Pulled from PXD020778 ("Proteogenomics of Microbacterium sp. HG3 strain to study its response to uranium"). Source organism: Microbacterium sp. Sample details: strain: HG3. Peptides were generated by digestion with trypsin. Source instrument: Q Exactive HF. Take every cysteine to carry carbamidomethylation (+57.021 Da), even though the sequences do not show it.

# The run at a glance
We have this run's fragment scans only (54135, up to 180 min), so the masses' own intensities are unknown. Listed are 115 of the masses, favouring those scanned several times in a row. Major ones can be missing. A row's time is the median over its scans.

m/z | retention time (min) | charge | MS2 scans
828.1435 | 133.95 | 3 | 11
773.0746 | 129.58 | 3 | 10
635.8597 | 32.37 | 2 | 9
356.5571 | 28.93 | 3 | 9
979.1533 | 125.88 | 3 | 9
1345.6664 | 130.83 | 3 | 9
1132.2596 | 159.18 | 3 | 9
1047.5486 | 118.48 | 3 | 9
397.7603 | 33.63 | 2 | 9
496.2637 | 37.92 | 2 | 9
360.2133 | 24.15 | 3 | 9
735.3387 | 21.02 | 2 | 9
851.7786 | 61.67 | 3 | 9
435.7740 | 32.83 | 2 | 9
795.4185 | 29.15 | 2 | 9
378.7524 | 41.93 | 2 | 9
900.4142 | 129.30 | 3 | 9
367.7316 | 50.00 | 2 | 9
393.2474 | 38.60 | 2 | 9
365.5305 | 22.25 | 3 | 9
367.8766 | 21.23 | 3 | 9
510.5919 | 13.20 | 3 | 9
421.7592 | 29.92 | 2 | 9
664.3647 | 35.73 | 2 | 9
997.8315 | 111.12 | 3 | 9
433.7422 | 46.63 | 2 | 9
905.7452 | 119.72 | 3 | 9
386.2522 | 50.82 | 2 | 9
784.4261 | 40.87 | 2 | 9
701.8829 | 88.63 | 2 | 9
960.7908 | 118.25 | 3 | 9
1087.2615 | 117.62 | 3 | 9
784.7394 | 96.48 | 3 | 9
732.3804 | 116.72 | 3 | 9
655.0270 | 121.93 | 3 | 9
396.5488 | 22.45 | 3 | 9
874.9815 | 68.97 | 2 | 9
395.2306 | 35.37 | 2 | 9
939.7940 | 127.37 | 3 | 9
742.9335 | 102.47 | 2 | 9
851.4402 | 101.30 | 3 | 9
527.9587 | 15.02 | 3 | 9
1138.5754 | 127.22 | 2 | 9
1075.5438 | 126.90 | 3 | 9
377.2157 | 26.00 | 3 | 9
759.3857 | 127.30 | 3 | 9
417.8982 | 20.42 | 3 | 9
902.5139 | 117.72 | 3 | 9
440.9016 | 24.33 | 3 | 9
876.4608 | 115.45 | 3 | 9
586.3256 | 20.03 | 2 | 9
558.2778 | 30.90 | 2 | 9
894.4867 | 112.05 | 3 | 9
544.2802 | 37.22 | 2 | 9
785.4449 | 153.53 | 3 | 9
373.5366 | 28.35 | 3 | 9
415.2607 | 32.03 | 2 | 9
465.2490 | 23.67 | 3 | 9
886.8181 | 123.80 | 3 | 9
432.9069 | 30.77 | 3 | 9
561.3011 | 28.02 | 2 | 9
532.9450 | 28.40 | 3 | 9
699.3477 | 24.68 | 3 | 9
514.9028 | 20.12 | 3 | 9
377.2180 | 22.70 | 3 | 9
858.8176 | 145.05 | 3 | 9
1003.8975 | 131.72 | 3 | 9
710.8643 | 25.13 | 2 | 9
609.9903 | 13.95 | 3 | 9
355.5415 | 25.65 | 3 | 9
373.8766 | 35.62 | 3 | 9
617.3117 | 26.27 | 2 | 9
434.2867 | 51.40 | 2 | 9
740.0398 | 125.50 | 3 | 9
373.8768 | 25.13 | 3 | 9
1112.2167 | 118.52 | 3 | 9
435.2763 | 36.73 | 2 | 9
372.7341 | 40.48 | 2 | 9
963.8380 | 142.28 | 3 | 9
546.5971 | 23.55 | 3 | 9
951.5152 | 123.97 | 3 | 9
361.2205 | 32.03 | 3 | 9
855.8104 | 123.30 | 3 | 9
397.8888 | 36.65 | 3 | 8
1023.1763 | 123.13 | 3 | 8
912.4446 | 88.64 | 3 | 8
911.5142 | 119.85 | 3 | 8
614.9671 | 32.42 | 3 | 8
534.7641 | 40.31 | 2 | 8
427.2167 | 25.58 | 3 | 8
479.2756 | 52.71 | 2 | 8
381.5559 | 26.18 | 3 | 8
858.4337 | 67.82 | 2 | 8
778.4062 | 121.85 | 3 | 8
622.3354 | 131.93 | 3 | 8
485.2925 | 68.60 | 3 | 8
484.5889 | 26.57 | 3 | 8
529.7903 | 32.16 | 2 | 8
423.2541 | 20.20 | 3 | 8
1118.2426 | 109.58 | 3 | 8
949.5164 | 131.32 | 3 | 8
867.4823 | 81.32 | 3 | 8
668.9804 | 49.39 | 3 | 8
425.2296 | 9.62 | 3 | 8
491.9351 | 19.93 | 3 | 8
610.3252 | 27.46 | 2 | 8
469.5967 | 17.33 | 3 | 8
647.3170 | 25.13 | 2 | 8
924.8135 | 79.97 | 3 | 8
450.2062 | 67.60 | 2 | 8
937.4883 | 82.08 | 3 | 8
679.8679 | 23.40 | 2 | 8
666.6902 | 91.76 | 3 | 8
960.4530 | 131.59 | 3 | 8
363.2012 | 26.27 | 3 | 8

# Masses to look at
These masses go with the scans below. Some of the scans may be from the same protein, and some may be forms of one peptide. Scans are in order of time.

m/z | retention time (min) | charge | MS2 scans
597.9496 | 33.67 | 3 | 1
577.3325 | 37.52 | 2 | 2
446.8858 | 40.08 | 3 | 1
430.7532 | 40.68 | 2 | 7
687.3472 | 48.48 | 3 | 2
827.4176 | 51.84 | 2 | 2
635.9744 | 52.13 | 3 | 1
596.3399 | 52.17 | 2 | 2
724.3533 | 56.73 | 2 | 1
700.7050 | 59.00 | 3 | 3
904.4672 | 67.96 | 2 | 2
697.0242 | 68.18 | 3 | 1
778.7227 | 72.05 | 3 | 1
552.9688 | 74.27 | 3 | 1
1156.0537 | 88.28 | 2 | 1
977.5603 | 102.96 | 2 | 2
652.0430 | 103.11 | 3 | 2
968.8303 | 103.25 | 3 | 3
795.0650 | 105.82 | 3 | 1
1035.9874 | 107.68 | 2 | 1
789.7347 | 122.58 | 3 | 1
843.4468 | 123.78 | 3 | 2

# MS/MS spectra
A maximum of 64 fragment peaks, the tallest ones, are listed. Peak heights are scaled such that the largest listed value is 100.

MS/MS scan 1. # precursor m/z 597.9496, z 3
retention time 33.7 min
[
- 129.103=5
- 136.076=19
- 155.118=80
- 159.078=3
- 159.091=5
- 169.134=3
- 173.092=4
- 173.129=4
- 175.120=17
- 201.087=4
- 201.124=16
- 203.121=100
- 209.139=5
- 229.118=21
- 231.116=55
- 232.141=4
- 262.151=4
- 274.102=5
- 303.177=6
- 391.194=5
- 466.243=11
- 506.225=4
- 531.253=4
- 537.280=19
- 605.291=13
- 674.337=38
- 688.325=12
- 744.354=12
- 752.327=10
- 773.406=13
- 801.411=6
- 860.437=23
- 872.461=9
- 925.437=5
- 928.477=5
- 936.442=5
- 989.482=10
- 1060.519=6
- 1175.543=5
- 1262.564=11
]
Assignment: VMVEASDAESVHAYAGR
Confidence in the match: 99%
Peak annotations: 203.121 a2 | 231.116 b2 | 674.337 y6 | 860.437 y8 | 229.118 VE internal | 537.280 y5 | 136.076 Imm-Y | 175.120 y1 | 201.124 VE-CO internal | 773.406 y7 | 1262.564 y12 | 466.243 y4 | 989.482 y9 | 303.177 y3 | 1060.519 y10 | 274.102 ASD internal | 1175.543 y11 | 201.087 EA internal | 173.092 EA-CO internal | 232.141 y2 | 159.078 AS internal

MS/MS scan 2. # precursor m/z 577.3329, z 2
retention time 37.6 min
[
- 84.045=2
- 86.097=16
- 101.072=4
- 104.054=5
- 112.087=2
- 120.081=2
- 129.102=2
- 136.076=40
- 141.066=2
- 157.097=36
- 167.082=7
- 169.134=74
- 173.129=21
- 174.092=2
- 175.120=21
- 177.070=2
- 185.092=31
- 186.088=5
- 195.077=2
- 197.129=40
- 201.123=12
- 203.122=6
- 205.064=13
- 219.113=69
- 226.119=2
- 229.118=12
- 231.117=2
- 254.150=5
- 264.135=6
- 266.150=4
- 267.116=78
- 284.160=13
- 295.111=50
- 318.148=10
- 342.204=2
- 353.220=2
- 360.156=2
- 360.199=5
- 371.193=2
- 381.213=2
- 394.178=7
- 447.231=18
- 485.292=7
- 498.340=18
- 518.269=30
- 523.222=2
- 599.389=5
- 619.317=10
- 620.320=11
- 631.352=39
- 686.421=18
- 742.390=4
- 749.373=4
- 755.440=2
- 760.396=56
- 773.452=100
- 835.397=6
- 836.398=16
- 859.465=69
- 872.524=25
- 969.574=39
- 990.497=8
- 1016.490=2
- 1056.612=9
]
Assignment: none found
Part of the spectrum fits: YMVELASGQR [z=2] - 175.120 y1 | 295.111 b2 | 360.199 y3 | 394.178 b3 | 447.231 y4 | 518.269 y5 | 523.222 b4 | 631.352 y6 | 760.396 y7 | 859.465 y8 | 990.497 y9

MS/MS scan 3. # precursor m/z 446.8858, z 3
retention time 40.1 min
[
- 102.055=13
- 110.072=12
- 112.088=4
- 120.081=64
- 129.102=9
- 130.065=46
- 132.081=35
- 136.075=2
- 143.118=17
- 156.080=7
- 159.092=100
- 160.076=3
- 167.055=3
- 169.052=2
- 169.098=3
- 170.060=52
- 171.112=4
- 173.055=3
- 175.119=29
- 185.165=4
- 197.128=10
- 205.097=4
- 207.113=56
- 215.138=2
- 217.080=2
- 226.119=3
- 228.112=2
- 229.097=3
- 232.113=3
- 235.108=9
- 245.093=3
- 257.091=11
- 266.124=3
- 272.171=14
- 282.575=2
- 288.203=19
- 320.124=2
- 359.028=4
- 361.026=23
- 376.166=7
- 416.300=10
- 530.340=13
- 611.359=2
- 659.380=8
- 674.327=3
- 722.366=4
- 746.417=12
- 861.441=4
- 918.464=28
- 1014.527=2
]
Assignment: WSFGDSENKLR
Confidence in the match: 99%
From: NADP-specific glutamate dehydrogenase (gdhA, A0ACD4B3I3, Microbacterium maritypicum)
Peak annotations: 159.092 Imm-W | 120.081 Imm-F | 207.113 SF-CO internal | 175.119 y1 | 918.464 y8 | 288.203 y2 | 530.340 y4 | 102.055 Imm-E | 746.417 y6 | 416.300 y3 | 235.108 SF internal | 659.380 y5 | 861.441 y7 | 205.097 FG internal | 112.088 Imm-R-NH3 | 173.055 GD internal | 320.124 FGD internal

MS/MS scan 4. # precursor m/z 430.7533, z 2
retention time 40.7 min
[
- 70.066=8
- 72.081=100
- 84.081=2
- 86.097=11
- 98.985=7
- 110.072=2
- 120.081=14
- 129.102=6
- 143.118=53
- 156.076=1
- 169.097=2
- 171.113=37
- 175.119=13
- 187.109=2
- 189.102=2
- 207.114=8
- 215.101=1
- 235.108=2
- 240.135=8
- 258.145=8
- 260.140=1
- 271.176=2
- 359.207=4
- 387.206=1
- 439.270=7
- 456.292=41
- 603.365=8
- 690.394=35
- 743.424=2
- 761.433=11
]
Assignment: VASFPAIR
Confidence in the match: 99%
From: DUF3817 domain-containing protein (PWF71_04640, A0AAJ6AQA3, Microbacterium maritypicum)
Peak annotations: 72.081 Imm-V | 143.118 a2 | 456.292 y4 | 171.113 b2 | 690.394 y6 | 120.081 Imm-F | 175.119 y1 | 761.433 y7 | 86.097 Imm-L/I | 70.066 Imm-P | 258.145 b3 | 603.365 y5 | 207.114 SF-CO internal | 240.135 b3-H2O | 439.270 y4-NH3 | 169.097 PA internal | 271.176 y2-NH3 | 743.424 y7-H2O | 235.108 SF internal | 387.206 b4-H2O

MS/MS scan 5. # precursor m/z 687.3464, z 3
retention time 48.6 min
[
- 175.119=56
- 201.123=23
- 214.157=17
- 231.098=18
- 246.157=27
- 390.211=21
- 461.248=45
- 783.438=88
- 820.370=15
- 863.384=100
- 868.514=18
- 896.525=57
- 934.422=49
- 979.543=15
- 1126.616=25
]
Assignment: IERLEAAITEAGSEEAGSAR
Confidence in the match: 90%
Peak annotations: 863.384 y9 | 783.438 b7 | 896.525 b8 | 175.119 y1 | 934.422 y10 | 461.248 y5 | 246.157 y2 | 1126.616 b10 | 390.211 y4 | 231.098 TE internal

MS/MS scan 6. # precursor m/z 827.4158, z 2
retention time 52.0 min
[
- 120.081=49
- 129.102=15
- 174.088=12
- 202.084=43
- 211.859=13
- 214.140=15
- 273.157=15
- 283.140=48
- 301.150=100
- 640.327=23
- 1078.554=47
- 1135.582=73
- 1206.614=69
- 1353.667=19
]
Assignment: NSVFAGPNNIAYSATK
Confidence in the match: 90%
From: Short-chain dehydrogenase (RSA3_08345, A0A147F878, Microbacterium testaceum)
Peak annotations: 301.150 b3 | 1135.582 y11 | 1206.614 y12 | 120.081 Imm-F | 283.140 b3-H2O | 1078.554 y10 | 202.084 b2 | 640.327 y6 | 1353.667 y13 | 129.102 y1-H2O | 273.157 a3 | 174.088 a2

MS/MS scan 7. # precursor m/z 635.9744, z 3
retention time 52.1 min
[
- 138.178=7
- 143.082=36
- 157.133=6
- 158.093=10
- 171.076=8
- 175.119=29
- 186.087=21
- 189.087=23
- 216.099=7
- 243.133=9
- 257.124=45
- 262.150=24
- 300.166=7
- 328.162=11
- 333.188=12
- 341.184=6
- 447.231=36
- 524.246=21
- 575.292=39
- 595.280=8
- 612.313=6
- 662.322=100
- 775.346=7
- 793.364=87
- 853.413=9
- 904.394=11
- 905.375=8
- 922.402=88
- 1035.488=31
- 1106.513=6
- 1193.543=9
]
Assignment: AANAGGVATSALEMSQNASR
Confidence in the match: 99%
From: NADP-specific glutamate dehydrogenase (gdhA, A0ACD4B3I3, Microbacterium maritypicum)
Peak annotations: 662.322 y6 | 922.402 y8 | 793.364 y7 | 257.124 b3 | 575.292 y5 | 447.231 y4 | 143.082 b2 | 1035.488 y9 | 175.119 y1 | 262.150 y2 | 189.087 TS internal | 186.087 AN internal | 524.246 b7-NH3 | 333.188 y3 | 328.162 b4 | 904.394 y8-H2O | 158.093 y1-NH3 | 853.413 b11-H2O | 243.133 LE internal | 1193.543 y11 | 905.375 y8-NH3 | 171.076 TS-H2O internal | 595.280 b8-NH3 | 775.346 y7-H2O | 216.099 SQ internal | 300.166 a4 | 612.313 b8 | 1106.513 y10

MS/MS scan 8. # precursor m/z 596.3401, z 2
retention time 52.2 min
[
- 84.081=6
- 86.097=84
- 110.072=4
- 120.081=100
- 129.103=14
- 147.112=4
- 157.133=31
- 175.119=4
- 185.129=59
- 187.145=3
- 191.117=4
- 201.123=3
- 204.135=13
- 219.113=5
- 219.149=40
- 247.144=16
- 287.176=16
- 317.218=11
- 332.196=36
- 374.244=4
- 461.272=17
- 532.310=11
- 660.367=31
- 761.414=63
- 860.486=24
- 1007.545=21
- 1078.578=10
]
Assignment: IAFVTGAASGIGK
Confidence in the match: 99%
From: Short-chain dehydrogenase (RSA3_08345, A0A147F878, Microbacterium testaceum)
Peak annotations: 120.081 Imm-F | 86.097 Imm-L/I | 761.414 y9 | 185.129 b2 | 219.149 FV-CO internal | 332.196 b3 | 660.367 b7 | 157.133 a2 | 860.486 y10 | 1007.545 y11 | 461.272 y5 | 247.144 FV internal | 129.103 y1-H2O | 204.135 y2 | 532.310 b5 | 317.218 y3 | 1078.578 y12 | 84.081 Imm-K-NH3 | 219.113 AF internal | 147.112 y1 | 374.244 y4 | 191.117 AF-CO internal | 201.123 VT internal

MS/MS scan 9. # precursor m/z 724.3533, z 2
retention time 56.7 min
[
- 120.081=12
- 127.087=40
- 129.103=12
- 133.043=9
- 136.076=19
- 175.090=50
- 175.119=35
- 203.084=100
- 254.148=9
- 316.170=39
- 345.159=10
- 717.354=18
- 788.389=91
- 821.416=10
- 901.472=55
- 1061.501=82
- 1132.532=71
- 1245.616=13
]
Assignment: AMLACLANEEVAR
Confidence in the match: 99%
From: DUF2087 domain-containing protein (F6W70_15785, A0AAD3ZWY7, Microbacterium maritypicum)
Peak annotations: 203.084 b2 | 788.389 y7 | 1061.501 y9 | 1132.532 y10 | 901.472 y8 | 175.090 a2 | 316.170 b3 | 175.119 y1 | 717.354 y6 | 1245.616 y11 | 345.159 LAC internal | 133.043 Imm-C(cam)

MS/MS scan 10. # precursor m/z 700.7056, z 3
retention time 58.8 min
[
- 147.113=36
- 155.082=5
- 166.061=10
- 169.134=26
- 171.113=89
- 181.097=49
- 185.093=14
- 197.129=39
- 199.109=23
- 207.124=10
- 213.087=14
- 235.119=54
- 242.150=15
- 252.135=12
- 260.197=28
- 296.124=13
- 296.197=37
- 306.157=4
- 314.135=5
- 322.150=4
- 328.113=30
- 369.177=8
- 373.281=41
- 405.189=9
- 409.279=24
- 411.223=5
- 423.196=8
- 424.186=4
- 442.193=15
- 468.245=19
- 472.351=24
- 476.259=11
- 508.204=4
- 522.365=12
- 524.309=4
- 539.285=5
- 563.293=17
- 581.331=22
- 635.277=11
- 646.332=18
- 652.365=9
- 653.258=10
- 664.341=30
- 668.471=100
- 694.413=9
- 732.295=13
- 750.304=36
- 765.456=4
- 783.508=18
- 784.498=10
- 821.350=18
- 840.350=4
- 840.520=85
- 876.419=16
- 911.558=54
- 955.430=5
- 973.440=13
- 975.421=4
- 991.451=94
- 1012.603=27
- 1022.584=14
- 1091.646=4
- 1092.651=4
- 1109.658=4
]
Assignment: GLAPHSTPDDPTAGDPVVLLK
Confidence in the match: 99%
Peak annotations: 668.471 y6 | 991.451 b10 | 171.113 b2 | 840.520 y8 | 235.119 PH internal | 911.558 y9 | 181.097 TP-H2O internal | 373.281 y3 | 197.129 PV internal | 296.197 PVV internal | 147.113 y1 | 664.341 b7 | 328.113 PDD internal | 260.197 y2 | 1012.603 y10 | 169.134 PV-CO internal | 472.351 y4 | 409.279 PVVL internal | 199.109 TP internal | 646.332 b7-H2O | 563.293 b6 | 876.419 b9 | 242.150 b3 | 442.193 PTAGD internal | 213.087 PD internal | 185.093 PD-CO internal | 973.440 b10-H2O | 296.124 TPD-H2O internal | 522.365 PVVLL internal | 635.277 PHSTPD internal | 476.259 b5 | 207.124 PH-CO internal | 423.196 PHST internal | 369.177 GDPV internal | 411.223 DPVV internal | 314.135 TPD internal | 1092.651 y11-H2O iso1 | 306.157 APH internal | 1091.646 y11-H2O | 322.150 PHS internal | 1109.658 y11

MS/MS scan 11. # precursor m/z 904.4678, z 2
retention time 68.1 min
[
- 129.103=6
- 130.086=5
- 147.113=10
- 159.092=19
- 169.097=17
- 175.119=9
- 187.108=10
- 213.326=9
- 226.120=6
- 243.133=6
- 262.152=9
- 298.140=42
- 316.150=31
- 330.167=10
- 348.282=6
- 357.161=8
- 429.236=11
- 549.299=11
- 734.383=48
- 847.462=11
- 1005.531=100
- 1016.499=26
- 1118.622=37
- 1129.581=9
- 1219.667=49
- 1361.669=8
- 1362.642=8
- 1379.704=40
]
Assignment: VSELCTLTGLGQSTVSR
Confidence in the match: 99%
From: IclR family transcriptional regulator (F6W70_14975, A0AAD3X1U8, Microbacterium maritypicum)
Peak annotations: 1005.531 y10 | 1219.667 y12 | 734.383 y7 | 298.140 b3-H2O | 1379.704 y13 | 1118.622 y11 | 316.150 b3 | 169.097 b2-H2O | 847.462 y8 | 549.299 y5 | 429.236 b4 | 187.108 b2 | 330.167 SEL internal | 262.152 y2 | 175.119 y1 | 1361.669 y13-H2O | 243.133 EL internal

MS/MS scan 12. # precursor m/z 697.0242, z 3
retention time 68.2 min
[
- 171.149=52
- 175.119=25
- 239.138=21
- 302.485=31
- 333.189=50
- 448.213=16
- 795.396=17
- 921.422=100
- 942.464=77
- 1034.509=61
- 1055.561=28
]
Assignment: (+42.01)-TISHTVGGFILTDEKDASR
Confidence in the match: 90%
Peak annotations: 921.422 y8 | 942.464 b9 | 1034.509 y9 | 333.189 y3 | 1055.561 b10 | 175.119 y1 | 239.138 b2-H2O | 795.396 b8 | 448.213 y4

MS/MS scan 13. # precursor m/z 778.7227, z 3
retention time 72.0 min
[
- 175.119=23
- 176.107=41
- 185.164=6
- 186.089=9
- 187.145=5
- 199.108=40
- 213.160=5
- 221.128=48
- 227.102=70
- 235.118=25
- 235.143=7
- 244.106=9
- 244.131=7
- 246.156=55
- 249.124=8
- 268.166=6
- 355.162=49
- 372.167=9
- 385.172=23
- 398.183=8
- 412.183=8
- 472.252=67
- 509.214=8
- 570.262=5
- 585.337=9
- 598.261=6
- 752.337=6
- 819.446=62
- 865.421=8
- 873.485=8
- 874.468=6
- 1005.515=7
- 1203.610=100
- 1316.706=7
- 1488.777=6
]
Assignment: FTPEQGWATLPTGEPHLPEAR
Confidence in the match: 99%
Peak annotations: 1203.610 y11 | 227.102 PE internal | 472.252 y4 | 819.446 y7 | 246.156 y2 | 355.162 PEQ internal | 221.128 a2 | 199.108 TP internal | 235.118 PH internal | 385.172 PTGE internal | 175.119 y1 | 186.089 QG internal | 585.337 y5 | 244.106 GW internal | 372.167 QGW internal | 249.124 b2 | 412.183 PEQG internal | 1005.515 y9 | 1316.706 y12 | 1488.777 y14 | 598.261 PEQGW internal

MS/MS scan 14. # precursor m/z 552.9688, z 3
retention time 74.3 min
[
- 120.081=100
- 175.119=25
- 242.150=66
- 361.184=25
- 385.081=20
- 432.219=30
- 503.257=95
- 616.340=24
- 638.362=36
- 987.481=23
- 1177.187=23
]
Assignment: GALLTTIGDQAIAAGER
Confidence in the match: 90%
Peak annotations: 503.257 y5 | 242.150 b3 | 432.219 y4 | 175.119 y1 | 361.184 y3 | 616.340 y6 | 987.481 y10

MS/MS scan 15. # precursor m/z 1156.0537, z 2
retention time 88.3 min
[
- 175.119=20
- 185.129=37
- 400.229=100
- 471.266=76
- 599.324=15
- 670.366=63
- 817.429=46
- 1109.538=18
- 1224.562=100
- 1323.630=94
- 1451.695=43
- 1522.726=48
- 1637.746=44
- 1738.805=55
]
Assignment: ALLSGMTDAQVDEYFAQAPQR
Confidence in the match: 99%
From: IclR family transcriptional regulator (F6W70_14975, A0AAD3X1U8, Microbacterium maritypicum)
Peak annotations: 400.229 y3 | 1224.562 y10 | 1323.630 y11 | 471.266 y4 | 670.366 y6 | 1738.805 y15 | 1522.726 y13 | 817.429 y7 | 1637.746 y14 | 1451.695 y12 | 185.129 b2 | 175.119 y1 | 1109.538 y9 | 599.324 y5

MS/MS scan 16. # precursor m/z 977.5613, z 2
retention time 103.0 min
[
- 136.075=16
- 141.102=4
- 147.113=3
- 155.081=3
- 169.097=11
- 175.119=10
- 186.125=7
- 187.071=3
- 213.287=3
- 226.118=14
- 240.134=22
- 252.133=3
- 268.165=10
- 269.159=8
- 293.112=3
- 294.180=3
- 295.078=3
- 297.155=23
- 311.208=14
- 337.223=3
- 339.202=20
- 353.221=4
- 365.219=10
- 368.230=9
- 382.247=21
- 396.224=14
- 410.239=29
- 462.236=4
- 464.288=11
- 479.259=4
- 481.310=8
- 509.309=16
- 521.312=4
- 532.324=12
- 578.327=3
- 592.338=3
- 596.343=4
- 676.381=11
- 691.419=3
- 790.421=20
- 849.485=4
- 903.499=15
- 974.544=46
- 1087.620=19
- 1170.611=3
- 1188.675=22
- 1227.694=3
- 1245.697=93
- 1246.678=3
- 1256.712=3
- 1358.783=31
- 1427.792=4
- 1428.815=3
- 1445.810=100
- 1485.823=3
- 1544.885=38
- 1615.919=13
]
Assignment: LGPAAVSLGTIALNGSPIFR
Confidence in the match: 80%
Alternative assignments: LGPAAVSLGTIAINGSPIFR [15%]
Leucine and isoleucine cannot be told apart here.
From: IclR family transcriptional regulator (F6W70_14975, A0AAD3X1U8, Microbacterium maritypicum)
Peak annotations (top candidate): 1445.810 y14 | 1245.697 y12 | 974.544 y9 | 1544.885 y15 | 1358.783 y13 | 410.239 b5 | 297.155 GPAA internal | 1188.675 y11 | 240.134 PAA internal | 382.247 a5 | 790.421 y7 | 339.202 b4 | 1087.620 y10 | 509.309 b6 | 903.499 y8 | 311.208 a4 | 226.118 GPA internal | 1615.919 y16 | 532.324 y4 | 169.097 PA internal | 676.381 y6 | 268.165 b3 | 175.119 y1 | 481.310 a6 | 596.343 b7 | 849.485 b10-H2O | 1427.792 y14-H2O | 141.102 PA-CO internal | 578.327 b7-H2O | 1227.694 y12-H2O | 155.081 GP internal | 691.419 b8-H2O

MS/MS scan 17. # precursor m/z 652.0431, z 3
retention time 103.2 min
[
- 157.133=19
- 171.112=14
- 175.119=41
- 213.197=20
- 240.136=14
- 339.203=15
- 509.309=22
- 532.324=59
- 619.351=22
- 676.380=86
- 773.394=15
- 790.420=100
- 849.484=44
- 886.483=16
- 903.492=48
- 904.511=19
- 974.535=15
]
Assignment: LGPAAVSLGTIALNGSPIFR
Confidence in the match: 80%
Alternative assignments: LGPAAVSLGTIAINGSPIFR [15%]
Leucine and isoleucine cannot be told apart here.
From: IclR family transcriptional regulator (F6W70_14975, A0AAD3X1U8, Microbacterium maritypicum)
Peak annotations (top candidate): 790.420 y7 | 676.380 y6 | 532.324 y4 | 903.492 y8 | 849.484 b10-H2O | 175.119 y1 | 619.351 y5 | 509.309 b6 | 886.483 y8-NH3 | 773.394 y7-NH3 | 974.535 y9 | 339.203 b4 | 171.112 b2 | 240.136 PAA internal

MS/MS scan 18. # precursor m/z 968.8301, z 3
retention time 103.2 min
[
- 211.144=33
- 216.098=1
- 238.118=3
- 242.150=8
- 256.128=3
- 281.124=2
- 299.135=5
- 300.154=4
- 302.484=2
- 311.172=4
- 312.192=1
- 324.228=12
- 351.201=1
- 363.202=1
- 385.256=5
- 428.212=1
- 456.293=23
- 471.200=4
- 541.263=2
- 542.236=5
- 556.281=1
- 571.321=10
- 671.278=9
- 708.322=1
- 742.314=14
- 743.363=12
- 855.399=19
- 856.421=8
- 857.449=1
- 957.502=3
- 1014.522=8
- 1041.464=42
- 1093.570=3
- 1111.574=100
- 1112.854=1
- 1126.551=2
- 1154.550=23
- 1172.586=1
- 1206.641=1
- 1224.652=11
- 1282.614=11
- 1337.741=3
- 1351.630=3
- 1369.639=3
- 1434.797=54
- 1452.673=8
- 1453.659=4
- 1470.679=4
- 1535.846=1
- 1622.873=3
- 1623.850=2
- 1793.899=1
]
Assignment: DAFHAEAIDALQSTPILPGTLGDDAPLR
Confidence in the match: 99%
Peak annotations: 1111.574 y11 | 1434.797 y14 | 1041.464 b10 | 211.144 PI internal | 456.293 y4 | 1154.550 b11 | 855.399 b8 | 742.314 b7 | 324.228 PIL internal | 743.363 y7 | 1224.652 y12 | 1282.614 b12 | 571.321 y5 | 671.278 b6 | 1452.673 b14-H2O | 1014.522 y10 | 242.150 LQ internal | 385.256 y3 | 542.236 b5 | 471.200 b4 | 1470.679 b14 | 1453.659 b14-NH3 | 300.154 AID internal | 1369.639 b13 | 1351.630 b13-H2O | 1093.570 y11-H2O | 957.502 y9 | 238.118 PGT-H2O internal | 1337.741 y13 | 256.128 PGT internal | 1622.873 y16 | 1126.551 a11 | 541.263 PGTLGD internal | 1793.899 b17 | 216.098 QS internal | 312.192 TPI internal | 1206.641 y12-H2O | 1535.846 y15 | 428.212 DALQ internal

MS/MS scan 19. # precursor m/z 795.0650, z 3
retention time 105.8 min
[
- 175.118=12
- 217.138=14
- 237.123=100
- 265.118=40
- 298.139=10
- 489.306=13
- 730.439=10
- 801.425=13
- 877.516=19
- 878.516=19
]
Assignment: TYEPAEVDM(+15.99)INQVFAGLTLQK
Confidence in the match: 60%
Peak annotations: 237.123 a2 | 265.118 b2 | 878.516 y8 iso1 | 877.516 y8 | 489.306 y4 | 298.139 EPA internal | 730.439 y7

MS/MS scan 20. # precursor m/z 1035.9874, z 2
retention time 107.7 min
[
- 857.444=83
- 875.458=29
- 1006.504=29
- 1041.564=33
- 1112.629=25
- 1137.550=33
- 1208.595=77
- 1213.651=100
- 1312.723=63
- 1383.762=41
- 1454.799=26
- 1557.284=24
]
Assignment: DAFTQSNVAMMLSGSWTPK
Confidence in the match: 60%
Peak annotations: 857.444 y8-H2O | 1208.595 y11 | 1137.550 y10 | 1006.504 y9 | 875.458 y8

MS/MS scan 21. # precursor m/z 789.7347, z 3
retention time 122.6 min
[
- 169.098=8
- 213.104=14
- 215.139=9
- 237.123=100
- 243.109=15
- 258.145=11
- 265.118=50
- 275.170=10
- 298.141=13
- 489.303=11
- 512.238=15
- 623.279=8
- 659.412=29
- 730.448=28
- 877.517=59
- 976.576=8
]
Assignment: TYEPAEVDMINQVFAGLTLQK
Confidence in the match: 90%
Peak annotations: 237.123 a2 | 877.517 y8 | 265.118 b2 | 659.412 y6 | 730.448 y7 | 243.109 NQ internal | 512.238 PAEVD internal | 298.141 EPA internal | 258.145 y2-NH3 | 489.303 y4 | 275.170 y2 | 215.139 LT internal | 976.576 y9 | 169.098 PA internal

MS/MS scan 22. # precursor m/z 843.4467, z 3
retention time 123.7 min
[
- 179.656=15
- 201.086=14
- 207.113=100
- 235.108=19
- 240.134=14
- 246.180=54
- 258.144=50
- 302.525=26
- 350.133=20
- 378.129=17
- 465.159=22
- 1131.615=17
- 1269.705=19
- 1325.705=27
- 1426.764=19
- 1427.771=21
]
Assignment: AVSFDDIVAALTGHTDTIAEAAIVK
Confidence in the match: 60%
Peak annotations: 207.113 SF-CO internal | 246.180 y2 | 258.144 b3 | 1325.705 y13 | 465.159 SFDD internal | 1427.771 y14 iso1 | 350.133 SFD internal | 1426.764 y14 | 235.108 SF internal | 378.129 FDD internal | 1131.615 y11 | 240.134 b3-H2O | 201.086 AE internal

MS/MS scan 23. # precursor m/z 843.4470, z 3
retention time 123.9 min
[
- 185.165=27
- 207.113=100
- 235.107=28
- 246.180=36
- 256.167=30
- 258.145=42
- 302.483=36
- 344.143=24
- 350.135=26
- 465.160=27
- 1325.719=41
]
Assignment: AVSFDDIVAALTGHTDTIAEAAIVK
Confidence in the match: 60%
Peak annotations: 258.145 b3 | 1325.719 y13 | 246.180 y2 | 256.167 AAL internal | 465.160 SFDD internal | 350.135 SFD internal | 344.143 DDI internal

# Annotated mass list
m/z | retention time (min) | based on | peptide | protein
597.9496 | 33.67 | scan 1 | VMVEASDAESVHAYAGR | -
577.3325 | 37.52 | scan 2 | unknown | -
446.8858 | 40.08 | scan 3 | WSFGDSENKLR | gdhA
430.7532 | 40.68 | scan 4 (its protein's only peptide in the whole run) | VASFPAIR | DUF3817 domain-containing protein (A0AAJ6AQA3) (rests on one peptide)
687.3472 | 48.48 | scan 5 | IERLEAAITEAGSEEAGSAR | -
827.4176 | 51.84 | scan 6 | NSVFAGPNNIAYSATK | Short-chain dehydrogenase (A0A147F878)
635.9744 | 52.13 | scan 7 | AANAGGVATSALEMSQNASR | gdhA
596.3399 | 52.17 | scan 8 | IAFVTGAASGIGK | Short-chain dehydrogenase (A0A147F878)
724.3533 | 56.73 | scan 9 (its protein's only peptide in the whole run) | AMLACLANEEVAR | DUF2087 domain-containing protein (A0AAD3ZWY7) (rests on one peptide)
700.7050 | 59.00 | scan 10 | GLAPHSTPDDPTAGDPVVLLK | -
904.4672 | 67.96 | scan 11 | VSELCTLTGLGQSTVSR | IclR family transcriptional regulator (A0AAD3X1U8)
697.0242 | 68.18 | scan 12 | (+42.01)-TISHTVGGFILTDEKDASR | -
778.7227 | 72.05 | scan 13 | FTPEQGWATLPTGEPHLPEAR | -
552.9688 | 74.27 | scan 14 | GALLTTIGDQAIAAGER | -
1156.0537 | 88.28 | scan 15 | ALLSGMTDAQVDEYFAQAPQR | IclR family transcriptional regulator (A0AAD3X1U8)
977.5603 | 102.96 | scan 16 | LGPAAVSLGTIALNGSPIFR (I or L uncertain) | IclR family transcriptional regulator (A0AAD3X1U8)
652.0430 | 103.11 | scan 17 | LGPAAVSLGTIALNGSPIFR (I or L uncertain) | IclR family transcriptional regulator (A0AAD3X1U8)
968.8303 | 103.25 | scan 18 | DAFHAEAIDALQSTPILPGTLGDDAPLR | -
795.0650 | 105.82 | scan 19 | TYEPAEVDM(+15.99)INQVFAGLTLQK (uncertain) | -
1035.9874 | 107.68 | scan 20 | DAFTQSNVAMMLSGSWTPK (uncertain) | -
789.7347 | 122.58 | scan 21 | TYEPAEVDMINQVFAGLTLQK | -
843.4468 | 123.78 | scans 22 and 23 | AVSFDDIVAALTGHTDTIAEAAIVK (uncertain) | -

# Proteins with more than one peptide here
- Scans 3 and 7: 2 peptides of NADP-specific glutamate dehydrogenase (gdhA, A0ACD4B3I3, Microbacterium maritypicum). These scans cover residues 379-398 and 401-411 of its 456 residues.
- Scans 6 and 8: 2 peptides of Short-chain dehydrogenase (RSA3_08345, A0A147F878, Microbacterium testaceum). These scans cover residues 421-433 and 557-572 of its 678 residues.
- Scans 11, 15, 16 and 17: 3 peptides of IclR family transcriptional regulator (F6W70_14975, A0AAD3X1U8, Microbacterium maritypicum). These scans cover residues 31-47, 69-88 and 147-167 of its 267 residues.